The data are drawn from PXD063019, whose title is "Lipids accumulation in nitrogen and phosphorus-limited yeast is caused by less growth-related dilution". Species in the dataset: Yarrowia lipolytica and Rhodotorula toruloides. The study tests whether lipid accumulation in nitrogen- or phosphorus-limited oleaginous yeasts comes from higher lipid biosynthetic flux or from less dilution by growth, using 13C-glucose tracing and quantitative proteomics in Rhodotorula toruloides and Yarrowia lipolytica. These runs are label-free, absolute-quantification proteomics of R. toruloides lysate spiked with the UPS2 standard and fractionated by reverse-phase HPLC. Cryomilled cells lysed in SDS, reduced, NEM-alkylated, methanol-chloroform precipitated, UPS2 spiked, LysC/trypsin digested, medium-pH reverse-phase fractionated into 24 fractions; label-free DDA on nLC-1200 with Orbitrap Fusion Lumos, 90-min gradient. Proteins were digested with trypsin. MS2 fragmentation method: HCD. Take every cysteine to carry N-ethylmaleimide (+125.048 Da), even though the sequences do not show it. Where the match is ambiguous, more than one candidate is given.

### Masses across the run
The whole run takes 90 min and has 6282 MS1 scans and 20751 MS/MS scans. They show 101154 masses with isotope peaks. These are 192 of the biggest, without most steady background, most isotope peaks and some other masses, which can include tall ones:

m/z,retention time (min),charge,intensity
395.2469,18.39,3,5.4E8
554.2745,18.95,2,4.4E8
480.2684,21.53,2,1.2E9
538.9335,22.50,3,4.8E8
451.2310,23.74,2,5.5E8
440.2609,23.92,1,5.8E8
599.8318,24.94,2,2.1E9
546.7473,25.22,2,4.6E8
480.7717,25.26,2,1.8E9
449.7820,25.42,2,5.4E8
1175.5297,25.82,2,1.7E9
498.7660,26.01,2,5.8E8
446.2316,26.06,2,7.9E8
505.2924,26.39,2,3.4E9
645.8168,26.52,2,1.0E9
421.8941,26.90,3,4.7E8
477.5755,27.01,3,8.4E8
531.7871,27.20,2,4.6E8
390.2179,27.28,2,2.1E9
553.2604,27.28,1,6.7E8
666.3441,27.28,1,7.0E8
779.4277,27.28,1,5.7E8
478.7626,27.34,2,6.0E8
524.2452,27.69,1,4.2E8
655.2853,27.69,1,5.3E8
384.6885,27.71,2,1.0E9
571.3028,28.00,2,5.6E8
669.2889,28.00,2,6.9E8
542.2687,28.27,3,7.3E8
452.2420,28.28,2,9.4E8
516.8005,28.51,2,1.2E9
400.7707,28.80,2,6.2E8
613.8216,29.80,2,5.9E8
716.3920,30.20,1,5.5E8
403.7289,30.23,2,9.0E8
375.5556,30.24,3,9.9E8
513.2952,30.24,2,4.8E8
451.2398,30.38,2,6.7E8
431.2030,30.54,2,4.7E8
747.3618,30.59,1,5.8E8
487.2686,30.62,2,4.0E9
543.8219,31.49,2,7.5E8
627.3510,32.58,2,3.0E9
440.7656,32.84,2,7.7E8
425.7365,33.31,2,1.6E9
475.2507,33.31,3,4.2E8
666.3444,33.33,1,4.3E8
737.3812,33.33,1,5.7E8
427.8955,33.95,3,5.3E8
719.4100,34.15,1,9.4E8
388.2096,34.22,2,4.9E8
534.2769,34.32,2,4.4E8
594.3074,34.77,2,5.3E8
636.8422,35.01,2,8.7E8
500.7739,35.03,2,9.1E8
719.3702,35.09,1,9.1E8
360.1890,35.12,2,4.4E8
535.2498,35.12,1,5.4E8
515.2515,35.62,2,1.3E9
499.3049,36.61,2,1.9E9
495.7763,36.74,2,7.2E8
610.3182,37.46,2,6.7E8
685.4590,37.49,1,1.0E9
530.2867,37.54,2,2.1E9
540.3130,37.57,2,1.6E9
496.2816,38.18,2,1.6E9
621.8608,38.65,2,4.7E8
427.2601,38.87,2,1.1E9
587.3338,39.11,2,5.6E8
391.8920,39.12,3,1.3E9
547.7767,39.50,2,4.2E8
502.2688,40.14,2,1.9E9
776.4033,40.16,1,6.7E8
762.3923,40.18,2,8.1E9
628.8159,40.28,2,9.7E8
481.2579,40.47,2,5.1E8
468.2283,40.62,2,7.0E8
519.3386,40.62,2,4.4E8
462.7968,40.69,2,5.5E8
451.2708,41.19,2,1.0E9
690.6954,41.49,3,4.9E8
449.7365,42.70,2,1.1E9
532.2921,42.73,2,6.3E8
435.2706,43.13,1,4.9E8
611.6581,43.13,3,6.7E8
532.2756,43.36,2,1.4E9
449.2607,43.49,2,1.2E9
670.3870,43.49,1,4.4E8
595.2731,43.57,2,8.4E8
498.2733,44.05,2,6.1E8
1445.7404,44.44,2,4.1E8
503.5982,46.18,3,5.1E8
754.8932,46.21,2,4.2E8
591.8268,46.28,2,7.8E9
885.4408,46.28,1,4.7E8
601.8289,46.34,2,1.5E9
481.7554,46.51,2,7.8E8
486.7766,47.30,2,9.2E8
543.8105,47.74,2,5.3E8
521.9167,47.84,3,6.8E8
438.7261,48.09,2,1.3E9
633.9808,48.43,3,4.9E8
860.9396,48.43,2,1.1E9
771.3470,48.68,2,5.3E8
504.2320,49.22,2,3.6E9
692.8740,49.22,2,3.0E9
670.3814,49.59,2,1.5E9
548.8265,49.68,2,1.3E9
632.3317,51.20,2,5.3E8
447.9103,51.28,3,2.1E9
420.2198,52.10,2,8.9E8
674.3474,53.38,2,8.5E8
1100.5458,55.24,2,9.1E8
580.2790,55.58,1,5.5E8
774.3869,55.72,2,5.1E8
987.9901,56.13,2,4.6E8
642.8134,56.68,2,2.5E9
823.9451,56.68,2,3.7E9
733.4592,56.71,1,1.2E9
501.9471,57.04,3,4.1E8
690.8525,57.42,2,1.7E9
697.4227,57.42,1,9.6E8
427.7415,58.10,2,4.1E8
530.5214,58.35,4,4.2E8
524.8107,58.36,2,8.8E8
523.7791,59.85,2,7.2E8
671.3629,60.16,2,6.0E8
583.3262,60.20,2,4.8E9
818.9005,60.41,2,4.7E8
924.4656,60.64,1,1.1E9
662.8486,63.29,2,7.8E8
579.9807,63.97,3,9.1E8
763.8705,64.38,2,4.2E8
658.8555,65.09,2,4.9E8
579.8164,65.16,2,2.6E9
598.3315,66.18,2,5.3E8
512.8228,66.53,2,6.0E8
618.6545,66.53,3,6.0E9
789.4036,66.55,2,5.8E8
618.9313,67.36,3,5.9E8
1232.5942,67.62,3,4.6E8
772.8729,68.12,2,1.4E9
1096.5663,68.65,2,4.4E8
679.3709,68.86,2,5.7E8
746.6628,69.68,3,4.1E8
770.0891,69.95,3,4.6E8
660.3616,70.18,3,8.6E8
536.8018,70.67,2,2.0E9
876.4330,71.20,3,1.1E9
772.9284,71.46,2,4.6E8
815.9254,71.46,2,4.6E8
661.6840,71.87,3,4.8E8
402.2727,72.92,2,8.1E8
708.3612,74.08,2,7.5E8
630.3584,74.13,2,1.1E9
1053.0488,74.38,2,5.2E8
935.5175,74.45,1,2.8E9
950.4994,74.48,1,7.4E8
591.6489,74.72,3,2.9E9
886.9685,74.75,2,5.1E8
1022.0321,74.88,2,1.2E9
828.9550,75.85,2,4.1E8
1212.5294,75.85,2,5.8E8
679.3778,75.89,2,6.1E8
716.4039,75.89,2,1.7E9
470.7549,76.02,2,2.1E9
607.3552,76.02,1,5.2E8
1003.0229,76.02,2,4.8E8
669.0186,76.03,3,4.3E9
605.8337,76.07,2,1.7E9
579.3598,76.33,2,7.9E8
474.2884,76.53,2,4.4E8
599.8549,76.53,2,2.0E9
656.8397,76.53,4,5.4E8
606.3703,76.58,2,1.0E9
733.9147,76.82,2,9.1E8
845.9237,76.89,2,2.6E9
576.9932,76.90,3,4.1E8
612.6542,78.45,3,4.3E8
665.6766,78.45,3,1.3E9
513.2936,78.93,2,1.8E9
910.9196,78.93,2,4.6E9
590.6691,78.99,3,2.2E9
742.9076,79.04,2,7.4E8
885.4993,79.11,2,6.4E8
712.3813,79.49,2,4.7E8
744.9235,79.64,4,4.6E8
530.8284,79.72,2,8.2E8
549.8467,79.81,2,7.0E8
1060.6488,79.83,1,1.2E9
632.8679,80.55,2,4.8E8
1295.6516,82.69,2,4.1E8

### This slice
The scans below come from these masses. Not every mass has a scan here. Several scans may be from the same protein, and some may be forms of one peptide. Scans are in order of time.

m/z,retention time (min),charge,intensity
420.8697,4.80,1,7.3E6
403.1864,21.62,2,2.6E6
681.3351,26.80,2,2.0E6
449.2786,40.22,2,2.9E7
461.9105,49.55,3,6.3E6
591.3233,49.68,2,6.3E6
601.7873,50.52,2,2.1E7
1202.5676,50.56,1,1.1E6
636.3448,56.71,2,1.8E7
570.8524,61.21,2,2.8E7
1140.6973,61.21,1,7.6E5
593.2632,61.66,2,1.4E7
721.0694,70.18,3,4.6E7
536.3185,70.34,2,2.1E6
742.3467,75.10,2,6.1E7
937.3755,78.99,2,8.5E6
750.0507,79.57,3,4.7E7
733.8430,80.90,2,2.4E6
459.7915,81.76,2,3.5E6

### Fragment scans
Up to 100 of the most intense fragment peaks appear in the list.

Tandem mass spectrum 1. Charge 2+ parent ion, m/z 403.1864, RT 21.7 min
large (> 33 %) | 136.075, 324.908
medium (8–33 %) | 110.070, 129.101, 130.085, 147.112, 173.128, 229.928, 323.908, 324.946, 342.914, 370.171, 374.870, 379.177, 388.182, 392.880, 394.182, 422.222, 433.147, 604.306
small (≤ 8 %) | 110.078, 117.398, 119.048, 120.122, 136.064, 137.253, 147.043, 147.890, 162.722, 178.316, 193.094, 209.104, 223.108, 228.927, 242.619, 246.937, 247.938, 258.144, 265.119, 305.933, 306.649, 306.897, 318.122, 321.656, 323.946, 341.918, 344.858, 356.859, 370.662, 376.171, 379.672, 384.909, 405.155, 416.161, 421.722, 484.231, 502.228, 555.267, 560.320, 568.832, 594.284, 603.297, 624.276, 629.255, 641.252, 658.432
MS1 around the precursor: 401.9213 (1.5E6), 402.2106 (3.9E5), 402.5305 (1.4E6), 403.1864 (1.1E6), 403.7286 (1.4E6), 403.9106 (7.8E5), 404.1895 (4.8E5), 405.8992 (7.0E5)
Labelled peaks: none made
Assignment: no confident match

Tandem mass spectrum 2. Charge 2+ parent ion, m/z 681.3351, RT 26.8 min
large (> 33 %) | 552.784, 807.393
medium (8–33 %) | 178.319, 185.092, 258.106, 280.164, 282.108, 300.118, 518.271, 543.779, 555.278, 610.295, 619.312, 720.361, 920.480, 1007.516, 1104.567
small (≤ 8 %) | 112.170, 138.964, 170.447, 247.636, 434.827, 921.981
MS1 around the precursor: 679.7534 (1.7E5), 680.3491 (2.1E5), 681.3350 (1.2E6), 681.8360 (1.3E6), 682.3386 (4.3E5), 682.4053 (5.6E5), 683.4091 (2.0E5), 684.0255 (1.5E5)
Labelled peaks: 518.271 [y(6)] | 619.312 [y(7)] | 720.361 [y(8)] | 807.393 [y(9)] | 920.480 [y(10)] | 1007.516 [y(11)] | 1104.567 [y(12)] | 552.784 [y(12) 2+] | 610.295 [y(13) 2+] | 258.106 [b(3)] | 555.278 [b(6)] | 543.779 [y(12)-H2O 2+] | 185.092 [internal PS] | 282.108 [internal DPS-H2O] | 300.118 [internal DPS]
Assignment: AADPSISTTTGGAGR 0.99

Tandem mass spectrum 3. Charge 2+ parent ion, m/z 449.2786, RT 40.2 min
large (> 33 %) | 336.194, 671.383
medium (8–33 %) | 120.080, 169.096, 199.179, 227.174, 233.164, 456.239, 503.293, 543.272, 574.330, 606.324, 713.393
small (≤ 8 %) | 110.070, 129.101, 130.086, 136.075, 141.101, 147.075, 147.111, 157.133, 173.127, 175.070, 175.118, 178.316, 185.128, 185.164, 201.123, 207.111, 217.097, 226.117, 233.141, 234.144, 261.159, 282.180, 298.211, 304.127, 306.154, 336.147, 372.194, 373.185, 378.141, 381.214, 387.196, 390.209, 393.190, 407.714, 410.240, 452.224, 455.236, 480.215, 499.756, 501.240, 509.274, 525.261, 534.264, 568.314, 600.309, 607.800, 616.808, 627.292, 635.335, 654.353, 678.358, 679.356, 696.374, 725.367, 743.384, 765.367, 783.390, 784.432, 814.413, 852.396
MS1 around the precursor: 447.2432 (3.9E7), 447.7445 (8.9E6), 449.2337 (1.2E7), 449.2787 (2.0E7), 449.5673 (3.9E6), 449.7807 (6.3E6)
Labelled peaks: 175.118 [y(1)] | 390.209 [y(3)] | 503.293 [y(4)] | 574.330 [y(5)] | 671.383 [y(6)] | 336.194 [y(6) 2+] | 227.174 [b(2)] | 372.194 [y(3)-H2O] | 373.185 [y(3)-NH3] | 654.353 [y(6)-NH3] | 199.179 [a(2)] | 141.101 [internal PA-CO] | 157.133 [internal AI-CO] | 169.096 [internal PA] | 185.128 [internal AI] | 282.180 [internal IPA] | 410.240 [internal PAIQ]
Assignment: IIPAIQSR 0.95

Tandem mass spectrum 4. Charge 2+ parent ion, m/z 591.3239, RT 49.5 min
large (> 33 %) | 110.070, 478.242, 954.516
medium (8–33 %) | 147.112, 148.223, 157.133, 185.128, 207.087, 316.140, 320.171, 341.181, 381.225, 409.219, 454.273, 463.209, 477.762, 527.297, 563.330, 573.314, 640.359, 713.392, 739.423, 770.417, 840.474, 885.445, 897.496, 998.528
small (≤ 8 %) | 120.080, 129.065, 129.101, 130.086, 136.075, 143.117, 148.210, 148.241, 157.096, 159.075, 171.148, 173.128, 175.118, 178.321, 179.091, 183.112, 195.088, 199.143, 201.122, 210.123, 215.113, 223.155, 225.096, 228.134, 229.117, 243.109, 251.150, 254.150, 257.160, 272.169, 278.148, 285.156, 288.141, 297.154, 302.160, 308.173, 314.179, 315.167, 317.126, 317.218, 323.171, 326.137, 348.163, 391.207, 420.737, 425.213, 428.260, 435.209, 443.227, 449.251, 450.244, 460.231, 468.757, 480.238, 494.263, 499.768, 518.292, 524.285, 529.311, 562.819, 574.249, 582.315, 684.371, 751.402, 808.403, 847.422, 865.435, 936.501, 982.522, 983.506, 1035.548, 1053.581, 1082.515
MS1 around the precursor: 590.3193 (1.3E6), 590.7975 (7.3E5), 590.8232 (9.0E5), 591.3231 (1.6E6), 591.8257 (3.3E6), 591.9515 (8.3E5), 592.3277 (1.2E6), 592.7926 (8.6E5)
Labelled peaks: 147.112 [y(1)] | 317.218 [y(3)] | 454.273 [y(4)] | 640.359 [y(5)] | 739.423 [y(6)] | 840.474 [y(7)] | 420.737 [y(7) 2+] | 897.496 [y(8)] | 449.251 [y(8) 2+] | 954.516 [y(9)] | 477.762 [y(9) 2+] | 1053.581 [y(10)] | 527.297 [y(10) 2+] | 562.819 [y(11) 2+] | 129.065 [b(2)] | 228.134 [b(3)] | 285.156 [b(4)] | 443.227 [b(6)] | 865.435 [b(9)] | 1035.548 [b(11)] | 129.101 [y(1)-H2O] | 130.086 [y(1)-NH3] | 936.501 [y(9)-H2O] | 468.757 [y(9)-H2O 2+] | 518.292 [y(10)-H2O 2+] | 210.123 [b(3)-H2O] | 425.213 [b(6)-H2O] | 524.285 [b(7)-H2O] | 847.422 [b(9)-H2O] | 257.160 [a(4)] | 582.315 [precursor-H2O 2+] | 308.173 [internal HGI] | 315.167 [internal VGGT] | 480.238 [internal VWHG] | 110.070 [Imm-H]
Assignment: GAVGGTVWHGIK 0.99

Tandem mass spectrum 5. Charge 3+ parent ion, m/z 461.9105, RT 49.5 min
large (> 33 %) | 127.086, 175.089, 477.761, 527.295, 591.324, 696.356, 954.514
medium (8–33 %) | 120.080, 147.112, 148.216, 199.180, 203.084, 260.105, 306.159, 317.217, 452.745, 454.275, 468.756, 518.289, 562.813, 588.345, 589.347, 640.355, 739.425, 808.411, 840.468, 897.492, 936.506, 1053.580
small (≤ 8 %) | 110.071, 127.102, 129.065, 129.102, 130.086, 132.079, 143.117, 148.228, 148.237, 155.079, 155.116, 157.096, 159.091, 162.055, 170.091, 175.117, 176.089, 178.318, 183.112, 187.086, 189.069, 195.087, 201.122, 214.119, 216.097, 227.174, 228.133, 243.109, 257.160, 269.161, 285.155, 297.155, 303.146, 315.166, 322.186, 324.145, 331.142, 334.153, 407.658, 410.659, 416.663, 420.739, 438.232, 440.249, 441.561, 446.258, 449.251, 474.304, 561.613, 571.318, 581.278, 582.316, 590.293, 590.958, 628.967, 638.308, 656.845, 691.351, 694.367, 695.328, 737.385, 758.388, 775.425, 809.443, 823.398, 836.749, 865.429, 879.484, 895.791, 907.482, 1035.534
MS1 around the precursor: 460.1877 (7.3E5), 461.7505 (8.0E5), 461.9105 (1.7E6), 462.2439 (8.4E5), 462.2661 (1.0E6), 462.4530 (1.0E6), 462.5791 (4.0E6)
Relative to scan 4, this peptide measures about 202.08 Da heavier. The peaks in common include scan 4's y(7) 2+, y(8), y(8) 2+, y(9), y(9) 2+, y(10), y(10) 2+ and y(11) 2+. Moved by the same mass: that scan's b(2) to 331.142 (b(4) here).
Labelled peaks: 147.112 [y(1)] | 317.217 [y(3)] | 454.275 [y(4)] | 640.355 [y(5)] | 739.425 [y(6)] | 840.468 [y(7)] | 420.739 [y(7) 2+] | 897.492 [y(8)] | 449.251 [y(8) 2+] | 954.514 [y(9)] | 477.761 [y(9) 2+] | 1053.580 [y(10)] | 527.295 [y(10) 2+] | 562.813 [y(11) 2+] | 591.324 [y(12) 2+] | 656.845 [y(13) 2+] | 438.232 [y(13) 3+] | 203.084 [b(2)] | 260.105 [b(3)] | 331.142 [b(4)] | 129.102 [y(1)-H2O] | 130.086 [y(1)-NH3] | 879.484 [y(8)-H2O] | 440.249 [y(8)-H2O 2+] | 936.506 [y(9)-H2O] | 468.756 [y(9)-H2O 2+] | 518.289 [y(10)-H2O 2+] | 582.316 [y(12)-H2O 2+] | 175.089 [a(2)] | 303.146 [a(4)] | 129.065 [internal GA] | 157.096 [internal VG] | 183.112 [internal TV-H2O] | 189.069 [internal MG] | 195.087 [internal HG] | 201.122 [internal TV] | 214.119 [internal VGG] | 216.097 [internal GGT] | 228.133 [internal GAV] | 285.155 [internal GAVG] | 315.166 [internal VGGT] | 324.145 [internal WH] | 110.071 [Imm-H] | 159.091 [Imm-W]
Assignment: AMGAVGGTVWHGIK 0.99

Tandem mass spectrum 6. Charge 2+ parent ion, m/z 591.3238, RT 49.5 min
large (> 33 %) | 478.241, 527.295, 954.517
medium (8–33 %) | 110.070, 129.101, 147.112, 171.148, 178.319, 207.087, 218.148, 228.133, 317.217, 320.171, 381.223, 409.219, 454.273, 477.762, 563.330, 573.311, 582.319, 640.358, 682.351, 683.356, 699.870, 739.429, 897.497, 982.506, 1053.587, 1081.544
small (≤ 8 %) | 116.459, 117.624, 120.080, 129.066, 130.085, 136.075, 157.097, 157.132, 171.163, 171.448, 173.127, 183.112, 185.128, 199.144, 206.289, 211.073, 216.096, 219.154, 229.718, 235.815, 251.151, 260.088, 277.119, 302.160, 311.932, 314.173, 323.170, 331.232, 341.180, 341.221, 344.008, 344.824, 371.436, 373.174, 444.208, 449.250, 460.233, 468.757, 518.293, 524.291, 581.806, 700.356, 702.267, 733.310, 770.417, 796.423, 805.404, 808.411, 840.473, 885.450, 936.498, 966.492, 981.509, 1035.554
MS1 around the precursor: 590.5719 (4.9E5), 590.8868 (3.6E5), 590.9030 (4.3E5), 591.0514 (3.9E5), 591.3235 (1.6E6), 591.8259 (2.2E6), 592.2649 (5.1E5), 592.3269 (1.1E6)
The same precursor as scan 4 and at about the same time. Recurring here: scan 4's y(6), y(7), y(8), y(8) 2+, y(9), y(9) 2+, y(10) and y(10) 2+.
Labelled peaks: 147.112 [y(1)] | 317.217 [y(3)] | 454.273 [y(4)] | 640.358 [y(5)] | 739.429 [y(6)] | 840.473 [y(7)] | 897.497 [y(8)] | 449.250 [y(8) 2+] | 954.517 [y(9)] | 477.762 [y(9) 2+] | 1053.587 [y(10)] | 527.295 [y(10) 2+] | 129.066 [b(2)] | 228.133 [b(3)] | 1035.554 [b(11)] | 129.101 [y(1)-H2O] | 130.085 [y(1)-NH3] | 936.498 [y(9)-H2O] | 468.757 [y(9)-H2O 2+] | 518.293 [y(10)-H2O 2+] | 524.291 [b(7)-H2O] | 582.319 [precursor-H2O 2+] | 216.096 [internal GGT] | 110.070 [Imm-H]
Assignment: GAVGGTVWHGIK 0.99

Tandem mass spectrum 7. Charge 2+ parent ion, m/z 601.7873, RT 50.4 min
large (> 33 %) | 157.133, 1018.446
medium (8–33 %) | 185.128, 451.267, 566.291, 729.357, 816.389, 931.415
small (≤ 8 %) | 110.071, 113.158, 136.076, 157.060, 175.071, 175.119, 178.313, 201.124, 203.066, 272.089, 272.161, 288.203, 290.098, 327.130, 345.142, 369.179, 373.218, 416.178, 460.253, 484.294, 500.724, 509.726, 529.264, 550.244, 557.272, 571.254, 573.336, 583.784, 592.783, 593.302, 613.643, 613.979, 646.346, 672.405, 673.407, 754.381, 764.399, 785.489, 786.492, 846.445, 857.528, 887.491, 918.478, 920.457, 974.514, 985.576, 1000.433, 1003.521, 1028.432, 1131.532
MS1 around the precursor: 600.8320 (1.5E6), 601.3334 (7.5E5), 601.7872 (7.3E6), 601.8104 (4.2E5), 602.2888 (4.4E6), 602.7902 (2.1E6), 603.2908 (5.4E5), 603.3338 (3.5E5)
Labelled peaks: 175.119 [y(1)] | 288.203 [y(2)] | 451.267 [y(3)] | 566.291 [y(4)] | 729.357 [y(5)] | 816.389 [y(6)] | 931.415 [y(7)] | 1018.446 [y(8)] | 509.726 [y(8) 2+] | 1131.532 [y(9)] | 185.128 [b(2)] | 272.161 [b(3)] | 1000.433 [y(8)-H2O] | 500.724 [y(8)-H2O 2+] | 369.179 [b(4)-H2O] | 157.133 [a(2)] | 592.783 [precursor-H2O 2+] | 175.071 [internal SD-CO] | 201.124 [internal LS] | 203.066 [internal SD] | 272.089 [internal SDS-H2O] | 290.098 [internal SDS] | 136.076 [Imm-Y]
Assignment: ALSDSYDYLR 0.99

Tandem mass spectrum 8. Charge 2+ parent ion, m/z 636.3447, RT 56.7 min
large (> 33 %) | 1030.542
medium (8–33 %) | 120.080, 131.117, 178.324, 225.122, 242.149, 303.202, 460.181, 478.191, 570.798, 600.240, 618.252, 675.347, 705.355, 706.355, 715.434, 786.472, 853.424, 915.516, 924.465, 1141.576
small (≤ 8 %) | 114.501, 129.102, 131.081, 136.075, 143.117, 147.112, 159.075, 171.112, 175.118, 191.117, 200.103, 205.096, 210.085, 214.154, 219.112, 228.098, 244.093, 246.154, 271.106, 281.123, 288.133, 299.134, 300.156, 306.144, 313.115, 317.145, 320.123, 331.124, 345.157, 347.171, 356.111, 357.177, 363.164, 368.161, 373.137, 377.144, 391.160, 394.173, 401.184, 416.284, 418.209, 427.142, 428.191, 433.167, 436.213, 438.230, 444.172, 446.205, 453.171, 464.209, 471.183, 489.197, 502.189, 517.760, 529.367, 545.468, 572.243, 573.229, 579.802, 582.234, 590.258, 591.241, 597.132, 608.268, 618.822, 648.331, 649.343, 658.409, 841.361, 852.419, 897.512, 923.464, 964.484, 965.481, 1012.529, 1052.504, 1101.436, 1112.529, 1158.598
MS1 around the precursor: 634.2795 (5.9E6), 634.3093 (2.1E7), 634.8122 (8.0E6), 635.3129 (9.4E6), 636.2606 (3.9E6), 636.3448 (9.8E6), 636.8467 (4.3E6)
Labelled peaks: 147.112 [y(1)] | 303.202 [y(3)] | 416.284 [y(4)] | 529.367 [y(5)] | 658.409 [y(6)] | 715.434 [y(7)] | 786.472 [y(8)] | 915.516 [y(9)] | 1030.542 [y(10)] | 1158.598 [y(11)] | 579.802 [y(11) 2+] | 242.149 [b(2)] | 357.177 [b(3)] | 129.102 [y(1)-H2O] | 897.512 [y(9)-H2O] | 1012.529 [y(10)-H2O] | 1141.576 [y(11)-NH3] | 570.798 [y(11)-H2O 2+] | 225.122 [b(2)-NH3] | 214.154 [a(2)] | 143.117 [internal LG-CO] | 171.112 [internal LG] | 244.093 [internal QD] | 300.156 [internal GEL] | 373.137 [internal QDE] | 444.172 [internal QDEA]
Assignment: IQDEAGELLGVK 0.99

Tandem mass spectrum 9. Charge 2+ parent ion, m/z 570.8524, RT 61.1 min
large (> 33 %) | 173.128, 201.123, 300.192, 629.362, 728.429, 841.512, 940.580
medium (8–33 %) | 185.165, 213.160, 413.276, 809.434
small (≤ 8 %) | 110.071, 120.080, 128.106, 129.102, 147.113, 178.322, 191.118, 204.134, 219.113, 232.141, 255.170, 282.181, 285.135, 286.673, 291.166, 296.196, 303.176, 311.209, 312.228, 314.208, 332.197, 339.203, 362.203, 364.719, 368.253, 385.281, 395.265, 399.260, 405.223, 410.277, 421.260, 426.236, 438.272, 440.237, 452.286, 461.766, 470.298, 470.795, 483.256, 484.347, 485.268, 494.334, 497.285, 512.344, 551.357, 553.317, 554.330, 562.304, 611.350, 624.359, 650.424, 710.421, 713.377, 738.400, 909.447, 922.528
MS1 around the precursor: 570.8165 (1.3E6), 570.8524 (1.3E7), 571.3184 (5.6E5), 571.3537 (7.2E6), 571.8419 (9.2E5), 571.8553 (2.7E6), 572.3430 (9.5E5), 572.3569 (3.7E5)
Labelled peaks: 147.113 [y(1)] | 204.134 [y(2)] | 291.166 [y(3)] | 362.203 [y(4)] | 286.673 [y(6) 2+] | 629.362 [y(7)] | 728.429 [y(8)] | 364.719 [y(8) 2+] | 841.512 [y(9)] | 421.260 [y(9) 2+] | 940.580 [y(10)] | 470.795 [y(10) 2+] | 201.123 [b(2)] | 300.192 [b(3)] | 413.276 [b(4)] | 512.344 [b(5)] | 129.102 [y(1)-H2O] | 554.330 [y(6)-H2O] | 611.350 [y(7)-H2O] | 710.421 [y(8)-H2O] | 282.181 [b(3)-H2O] | 395.265 [b(4)-H2O] | 494.334 [b(5)-H2O] | 551.357 [b(6)-H2O] | 173.128 [a(2)] | 385.281 [a(4)] | 484.347 [a(5)] | 185.165 [internal VL-CO] | 213.160 [internal VL] | 312.228 [internal VVL] | 339.203 [internal GPLA] | 426.236 [internal PLASG]
Assignment: TVVLVGPLASGK 0.99

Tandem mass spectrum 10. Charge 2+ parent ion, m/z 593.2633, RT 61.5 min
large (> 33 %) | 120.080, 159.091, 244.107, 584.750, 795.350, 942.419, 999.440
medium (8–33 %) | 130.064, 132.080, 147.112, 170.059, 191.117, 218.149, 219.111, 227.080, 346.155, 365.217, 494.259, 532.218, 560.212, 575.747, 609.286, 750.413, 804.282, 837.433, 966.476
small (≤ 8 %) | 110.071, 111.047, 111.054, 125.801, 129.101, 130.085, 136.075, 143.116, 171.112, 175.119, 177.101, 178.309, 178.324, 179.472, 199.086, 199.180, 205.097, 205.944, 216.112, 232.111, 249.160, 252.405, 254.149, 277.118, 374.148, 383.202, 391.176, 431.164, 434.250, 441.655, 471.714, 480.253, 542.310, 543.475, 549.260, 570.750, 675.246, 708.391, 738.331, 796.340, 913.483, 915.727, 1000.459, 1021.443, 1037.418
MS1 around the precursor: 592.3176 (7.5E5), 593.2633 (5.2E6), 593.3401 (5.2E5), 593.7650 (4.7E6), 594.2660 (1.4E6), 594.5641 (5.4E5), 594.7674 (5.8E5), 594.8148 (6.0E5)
Labelled peaks: 147.112 [y(1)] | 218.149 [y(2)] | 365.217 [y(3)] | 494.259 [y(4)] | 609.286 [y(5)] | 738.331 [y(6)] | 795.350 [y(7)] | 942.419 [y(8)] | 471.714 [y(8) 2+] | 999.440 [y(9)] | 244.107 [b(2)] | 391.176 [b(3)] | 129.101 [y(1)-H2O] | 130.085 [y(1)-NH3] | 216.112 [a(2)] | 584.750 [precursor-NH3 2+] | 177.101 [internal GF-CO] | 191.117 [internal FA-CO] | 205.097 [internal GF] | 219.111 [internal FA] | 277.118 [internal EF] | 120.080 [Imm-F] | 159.091 [Imm-W]
Assignment: WGFGEDEFAK 0.99

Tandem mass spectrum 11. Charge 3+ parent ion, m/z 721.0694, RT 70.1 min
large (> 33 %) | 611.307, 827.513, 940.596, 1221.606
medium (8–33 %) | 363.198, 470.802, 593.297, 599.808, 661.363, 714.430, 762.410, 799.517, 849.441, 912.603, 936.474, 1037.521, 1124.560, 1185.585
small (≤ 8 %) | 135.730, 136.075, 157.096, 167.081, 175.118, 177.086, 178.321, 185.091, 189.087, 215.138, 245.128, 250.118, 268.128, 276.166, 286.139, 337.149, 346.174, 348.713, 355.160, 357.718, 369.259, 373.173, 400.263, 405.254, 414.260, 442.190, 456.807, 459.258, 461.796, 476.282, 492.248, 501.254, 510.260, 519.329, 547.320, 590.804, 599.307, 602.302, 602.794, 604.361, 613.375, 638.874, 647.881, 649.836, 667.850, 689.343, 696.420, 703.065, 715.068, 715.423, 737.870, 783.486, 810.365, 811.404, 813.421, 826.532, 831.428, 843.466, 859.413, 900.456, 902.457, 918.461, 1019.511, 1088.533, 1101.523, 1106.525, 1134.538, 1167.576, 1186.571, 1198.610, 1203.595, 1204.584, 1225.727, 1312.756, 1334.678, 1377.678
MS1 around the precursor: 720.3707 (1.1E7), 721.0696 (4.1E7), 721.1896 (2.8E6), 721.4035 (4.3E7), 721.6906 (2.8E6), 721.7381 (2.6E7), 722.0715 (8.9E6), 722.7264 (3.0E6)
Labelled peaks: 175.118 [y(1)] | 276.166 [y(2)] | 363.198 [y(3)] | 476.282 [y(4)] | 547.320 [y(5)] | 661.363 [y(6)] | 762.410 [y(7)] | 849.441 [y(8)] | 936.474 [y(9)] | 1037.521 [y(10)] | 1124.560 [y(11)] | 1221.606 [y(12)] | 611.307 [y(12) 2+] | 1334.678 [y(13)] | 667.850 [y(13) 2+] | 369.259 [b(3)] | 613.375 [b(5)] | 714.430 [b(6)] | 357.718 [b(6) 2+] | 827.513 [b(7)] | 414.260 [b(7) 2+] | 940.596 [b(8)] | 470.802 [b(8) 2+] | 519.329 [b(9) 2+] | 1225.727 [b(11)] | 1312.756 [b(12)] | 843.466 [b(16) 2+] | 346.174 [y(3)-NH3] | 459.258 [y(4)-NH3] | 831.428 [y(8)-H2O] | 918.461 [y(9)-H2O] | 1019.511 [y(10)-H2O] | 510.260 [y(10)-H2O 2+] | 1203.595 [y(12)-H2O] | 1204.584 [y(12)-NH3] | 602.302 [y(12)-H2O 2+] | 602.794 [y(12)-NH3 2+] | 696.420 [b(6)-H2O] | 348.713 [b(6)-H2O 2+] | 405.254 [b(7)-H2O 2+] | 461.796 [b(8)-H2O 2+] | 604.361 [b(11)-H2O 2+] | 647.881 [b(12)-H2O 2+] | 799.517 [a(7)] | 912.603 [a(8)] | 715.068 [precursor-H2O 3+] | 157.096 [internal PS-CO] | 167.081 [internal PS-H2O] | 185.091 [internal PS] | 189.087 [internal ST] | 215.138 [internal TI] | 245.128 [internal PF] | 268.128 [internal PST-H2O] | 286.139 [internal PST] | 373.173 [internal PSTS]
Assignment: VLRPFTILPSTSSTNALSTR 0.99

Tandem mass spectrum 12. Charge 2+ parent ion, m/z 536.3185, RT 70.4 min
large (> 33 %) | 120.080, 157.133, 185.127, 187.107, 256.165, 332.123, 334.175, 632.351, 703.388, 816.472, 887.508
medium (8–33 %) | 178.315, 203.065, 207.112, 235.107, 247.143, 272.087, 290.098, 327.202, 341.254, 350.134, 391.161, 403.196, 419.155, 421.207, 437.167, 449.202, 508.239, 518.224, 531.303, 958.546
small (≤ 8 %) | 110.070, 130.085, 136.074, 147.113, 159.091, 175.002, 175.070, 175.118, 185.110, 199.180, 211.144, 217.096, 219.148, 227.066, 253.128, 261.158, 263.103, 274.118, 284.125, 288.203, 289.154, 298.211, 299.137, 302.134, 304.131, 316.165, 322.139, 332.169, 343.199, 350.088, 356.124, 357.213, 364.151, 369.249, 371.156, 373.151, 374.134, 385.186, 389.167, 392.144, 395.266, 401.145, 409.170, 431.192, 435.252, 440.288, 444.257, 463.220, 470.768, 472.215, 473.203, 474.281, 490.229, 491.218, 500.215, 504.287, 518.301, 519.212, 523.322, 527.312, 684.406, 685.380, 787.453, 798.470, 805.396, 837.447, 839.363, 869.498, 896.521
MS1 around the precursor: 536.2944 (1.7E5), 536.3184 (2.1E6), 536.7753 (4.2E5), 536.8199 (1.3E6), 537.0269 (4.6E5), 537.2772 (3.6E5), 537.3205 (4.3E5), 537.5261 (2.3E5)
Labelled peaks: 175.118 [y(1)] | 288.203 [y(2)] | 474.281 [y(3)] | 531.303 [y(4)] | 632.351 [y(5)] | 703.388 [y(6)] | 816.472 [y(7)] | 887.508 [y(8)] | 444.257 [y(8) 2+] | 958.546 [y(9)] | 185.127 [b(2)] | 256.165 [b(3)] | 369.249 [b(4)] | 440.288 [b(5)] | 685.380 [y(6)-H2O] | 869.498 [y(8)-H2O] | 435.252 [y(8)-H2O 2+] | 470.768 [y(9)-H2O 2+] | 523.322 [b(6)-H2O] | 157.133 [a(2)] | 341.254 [a(4)] | 527.312 [precursor-H2O 2+] | 327.202 [internal AALA] | 343.199 [internal LATG] | 357.213 [internal ALAT] | 159.091 [Imm-W]
Assignment: LAALATGWLR 0.99

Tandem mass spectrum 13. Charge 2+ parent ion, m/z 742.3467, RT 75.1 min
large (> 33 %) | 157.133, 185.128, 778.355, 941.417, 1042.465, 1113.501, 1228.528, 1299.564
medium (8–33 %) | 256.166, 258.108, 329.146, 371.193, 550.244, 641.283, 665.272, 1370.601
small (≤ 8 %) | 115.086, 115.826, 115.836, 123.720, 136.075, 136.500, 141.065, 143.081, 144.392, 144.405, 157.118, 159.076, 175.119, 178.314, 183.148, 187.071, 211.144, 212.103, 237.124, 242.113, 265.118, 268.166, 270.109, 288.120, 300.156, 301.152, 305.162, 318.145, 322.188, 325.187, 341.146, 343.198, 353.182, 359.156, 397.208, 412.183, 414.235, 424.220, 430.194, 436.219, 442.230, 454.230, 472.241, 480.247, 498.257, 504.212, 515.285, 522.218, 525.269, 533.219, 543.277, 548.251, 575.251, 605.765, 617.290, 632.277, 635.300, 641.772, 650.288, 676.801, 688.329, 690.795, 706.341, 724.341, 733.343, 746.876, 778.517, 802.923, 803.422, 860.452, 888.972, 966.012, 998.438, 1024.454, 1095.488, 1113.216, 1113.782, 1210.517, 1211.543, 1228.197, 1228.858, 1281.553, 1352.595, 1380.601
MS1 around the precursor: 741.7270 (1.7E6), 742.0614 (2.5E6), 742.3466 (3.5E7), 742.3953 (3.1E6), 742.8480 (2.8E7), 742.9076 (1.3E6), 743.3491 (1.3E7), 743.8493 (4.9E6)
Labelled peaks: 175.119 [y(1)] | 322.188 [y(2)] | 550.244 [y(3)] | 665.272 [y(4)] | 778.355 [y(5)] | 941.417 [y(6)] | 1042.465 [y(7)] | 1113.501 [y(8)] | 1228.528 [y(9)] | 1299.564 [y(10)] | 650.288 [y(10) 2+] | 1370.601 [y(11)] | 185.128 [b(2)] | 256.166 [b(3)] | 371.193 [b(4)] | 442.230 [b(5)] | 543.277 [b(6)] | 706.341 [b(7)] | 305.162 [y(2)-NH3] | 533.219 [y(3)-NH3] | 1024.454 [y(7)-H2O] | 1095.488 [y(8)-H2O] | 548.251 [y(8)-H2O 2+] | 1210.517 [y(9)-H2O] | 605.765 [y(9)-H2O 2+] | 1281.553 [y(10)-H2O] | 641.283 [y(10)-H2O 2+] | 641.772 [y(10)-NH3 2+] | 1352.595 [y(11)-H2O] | 676.801 [y(11)-H2O 2+] | 353.182 [b(4)-H2O] | 424.220 [b(5)-H2O] | 525.269 [b(6)-H2O] | 688.329 [b(7)-H2O] | 157.133 [a(2)] | 343.198 [a(4)] | 414.235 [a(5)] | 515.285 [a(6)] | 733.343 [precursor-H2O 2+] | 115.086 [internal AA-CO] | 143.081 [internal AA] | 159.076 [internal AD-CO] | 187.071 [internal AD] | 237.124 [internal TY-CO] | 258.108 [internal AAD] | 265.118 [internal TY] | 270.109 [internal DAT-H2O] | 288.120 [internal DAT] | 329.146 [internal AADA] | 359.156 [internal ADAT] | 136.075 [Imm-Y]
Assignment: LAADATYLDCFR 0.99

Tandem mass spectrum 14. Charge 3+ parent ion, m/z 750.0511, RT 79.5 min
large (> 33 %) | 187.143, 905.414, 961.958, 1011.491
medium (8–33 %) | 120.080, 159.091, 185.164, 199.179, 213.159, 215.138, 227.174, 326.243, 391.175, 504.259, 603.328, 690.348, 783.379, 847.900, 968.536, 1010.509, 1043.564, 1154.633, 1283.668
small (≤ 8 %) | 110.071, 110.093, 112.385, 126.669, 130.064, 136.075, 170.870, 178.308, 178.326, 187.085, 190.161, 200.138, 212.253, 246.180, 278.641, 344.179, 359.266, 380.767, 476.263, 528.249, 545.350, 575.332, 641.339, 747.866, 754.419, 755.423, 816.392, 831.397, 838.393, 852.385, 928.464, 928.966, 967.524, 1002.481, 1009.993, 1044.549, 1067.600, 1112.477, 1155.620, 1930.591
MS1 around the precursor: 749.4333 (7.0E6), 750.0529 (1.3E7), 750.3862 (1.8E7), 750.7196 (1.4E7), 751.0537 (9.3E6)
Labelled peaks: 690.348 [y(12) 2+] | 747.866 [y(13) 2+] | 783.379 [y(14) 2+] | 847.900 [y(15) 2+] | 905.414 [y(16) 2+] | 961.958 [y(17) 2+] | 1011.491 [y(18) 2+] | 227.174 [b(2)] | 326.243 [b(3)] | 1002.481 [y(18)-H2O 2+] | 199.179 [a(2)] | 185.164 [internal IV-CO] | 213.159 [internal IV]
Assignment: LIVLDEADMMTSQAQSALRR 0.90

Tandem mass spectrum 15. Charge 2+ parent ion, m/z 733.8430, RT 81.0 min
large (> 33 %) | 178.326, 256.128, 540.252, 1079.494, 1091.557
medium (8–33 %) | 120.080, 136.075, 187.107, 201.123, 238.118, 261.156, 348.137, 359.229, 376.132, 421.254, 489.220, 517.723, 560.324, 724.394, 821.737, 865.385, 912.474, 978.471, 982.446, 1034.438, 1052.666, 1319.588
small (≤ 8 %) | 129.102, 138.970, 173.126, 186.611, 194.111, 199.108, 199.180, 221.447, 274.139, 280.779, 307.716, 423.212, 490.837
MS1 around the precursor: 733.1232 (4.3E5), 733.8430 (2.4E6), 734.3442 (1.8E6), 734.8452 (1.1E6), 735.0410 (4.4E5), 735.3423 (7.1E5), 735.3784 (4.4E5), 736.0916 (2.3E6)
Labelled peaks: 261.156 [y(2)] | 865.385 [y(6)] | 978.471 [y(7)] | 1091.557 [y(8)] | 376.132 [b(2)] | 489.220 [b(3)] | 129.102 [y(1)-H2O] | 348.137 [a(2)] | 120.080 [Imm-F] | 136.075 [Imm-Y]
Assignment: FCIICNYVNK 0.99

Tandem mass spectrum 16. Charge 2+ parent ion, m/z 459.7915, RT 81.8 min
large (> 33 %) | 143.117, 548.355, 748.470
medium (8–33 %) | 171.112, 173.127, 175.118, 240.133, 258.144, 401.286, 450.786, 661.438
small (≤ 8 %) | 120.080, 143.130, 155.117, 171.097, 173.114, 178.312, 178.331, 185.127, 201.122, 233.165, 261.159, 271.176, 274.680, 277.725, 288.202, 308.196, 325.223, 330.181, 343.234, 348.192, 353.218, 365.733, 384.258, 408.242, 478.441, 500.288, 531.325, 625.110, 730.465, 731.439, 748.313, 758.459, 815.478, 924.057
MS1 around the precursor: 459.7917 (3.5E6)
Labelled peaks: 175.118 [y(1)] | 288.202 [y(2)] | 401.286 [y(3)] | 548.355 [y(4)] | 274.680 [y(4) 2+] | 661.438 [y(5)] | 748.470 [y(6)] | 171.112 [b(2)] | 258.144 [b(3)] | 271.176 [y(2)-NH3] | 384.258 [y(3)-NH3] | 531.325 [y(4)-NH3] | 730.465 [y(6)-H2O] | 731.439 [y(6)-NH3] | 365.733 [y(6)-H2O 2+] | 240.133 [b(3)-H2O] | 353.218 [b(4)-H2O] | 500.288 [b(5)-H2O] | 143.117 [a(2)] | 450.786 [precursor-H2O 2+] | 173.127 [internal LS-CO] | 201.122 [internal LS] | 233.165 [internal LF-CO] | 261.159 [internal LF] | 330.181 [internal SLF-H2O] | 348.192 [internal SLF] | 120.080 [Imm-F]
Assignment: GLSLFLIR 0.99

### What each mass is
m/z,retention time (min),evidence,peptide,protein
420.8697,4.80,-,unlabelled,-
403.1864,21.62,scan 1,unlabelled,-
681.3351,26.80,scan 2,AADPSISTTTGGAGR,BY PROTMAP: gi|342319386|gb|EGU11335.1| Cytoplasmic dynein intermediate chain [Rhodotorula glutinis ATCC 204091] (A0A0K3CBG0)
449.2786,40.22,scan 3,IIPAIQSR,Replication factor C subunit 3 (A0A0K3CAH1)
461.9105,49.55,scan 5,AMGAVGGTVWHGIK,Mitochondrial import inner membrane translocase subunit (A0A061AW40)
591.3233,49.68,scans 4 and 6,GAVGGTVWHGIK,Mitochondrial import inner membrane translocase subunit (A0A061AW40)
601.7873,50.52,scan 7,ALSDSYDYLR,BY PROTMAP: gi|342319386|gb|EGU11335.1| Cytoplasmic dynein intermediate chain [Rhodotorula glutinis ATCC 204091] (A0A0K3CBG0)
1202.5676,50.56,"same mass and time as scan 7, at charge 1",ALSDSYDYLR,BY PROTMAP: gi|342319386|gb|EGU11335.1| Cytoplasmic dynein intermediate chain [Rhodotorula glutinis ATCC 204091] (A0A0K3CBG0)
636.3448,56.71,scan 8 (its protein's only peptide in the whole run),IQDEAGELLGVK,BY PROTMAP: gi|472582356|gb|EMS20048.1| cell division control protein 23 [Rhodosporidium toruloides NP11] gi|647400260|emb|CDR45565.1| RHTO0S11e02036g1_1 [Rhodosporidium toruloides] (A0A0K3CB45) (rests on one peptide)
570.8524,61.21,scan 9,TVVLVGPLASGK,Signal recognition particle receptor subunit beta (A0A0K3CGR3)
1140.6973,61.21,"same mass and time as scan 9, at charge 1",TVVLVGPLASGK,Signal recognition particle receptor subunit beta (A0A0K3CGR3)
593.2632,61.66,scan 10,WGFGEDEFAK,Signal recognition particle receptor subunit beta (A0A0K3CGR3)
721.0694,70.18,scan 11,VLRPFTILPSTSSTNALSTR,BY PROTMAP: gi|342320550|gb|EGU12490.1| Serine/threonine protein phosphatase PP2A-associated protein [Rhodotorula glutinis ATCC 204091] (A0A0K3CGX7)
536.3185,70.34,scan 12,LAALATGWLR,BY PROTMAP: gi|342320550|gb|EGU12490.1| Serine/threonine protein phosphatase PP2A-associated protein [Rhodotorula glutinis ATCC 204091] (A0A0K3CGX7)
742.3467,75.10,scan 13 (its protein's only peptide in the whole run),LAADATYLDCFR,"BY PROTMAP: gi|472581777|gb|EMS19492.1| MFS transporter, sugar:H+ symporter [Rhodosporidium toruloides NP11] gi|647402513|emb|CDR48746.1| RHTO0S20e00496g1_1 [Rhodosporidium toruloides] (A0A0K3CUF1) (rests on one peptide)"
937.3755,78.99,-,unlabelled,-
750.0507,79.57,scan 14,LIVLDEADMMTSQAQSALRR,Replication factor C subunit 3 (A0A0K3CAH1)
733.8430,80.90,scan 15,FCIICNYVNK,Replication factor C subunit 3 (A0A0K3CAH1)
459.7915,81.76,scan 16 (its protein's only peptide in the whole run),GLSLFLIR,"Acyl-CoA dehydrogenase/oxidase, N-terminal and middle domain-containing protein (A0A0K3C5B5) (rests on one peptide)"

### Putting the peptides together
- Scans 2 and 7: 2 peptides of BY PROTMAP: gi|342319386|gb|EGU11335.1| Cytoplasmic dynein intermediate chain [Rhodotorula glutinis ATCC 204091] (FGENESH: predicted gene_1.337, A0A0K3CBG0). These scans cover residues 216-230 and 302-311 of its 744 residues.
- Scans 3, 14 and 15: 3 peptides of Replication factor C subunit 3 (FGENESH: predicted gene_5.155, A0A0K3CAH1). These scans cover residues 140-159 and 170-187 of its 357 residues.
- Scans 4, 5 and 6: 2 peptides of Mitochondrial import inner membrane translocase subunit (AAT19DRAFT_13248, A0A061AW40). These scans cover residues 24-37 of its 165 residues.
- Scans 9 and 10: 2 peptides of Signal recognition particle receptor subunit beta (FGENESH: predicted gene_7.404, A0A0K3CGR3). These scans cover residues 61-72 and 102-111 of its 376 residues.
- Scans 11 and 12: 2 peptides of BY PROTMAP: gi|342320550|gb|EGU12490.1| Serine/threonine protein phosphatase PP2A-associated protein [Rhodotorula glutinis ATCC 204091] (FGENESH: predicted gene_7.88, A0A0K3CGX7). These scans cover residues 303-322 and 606-615 of its 795 residues.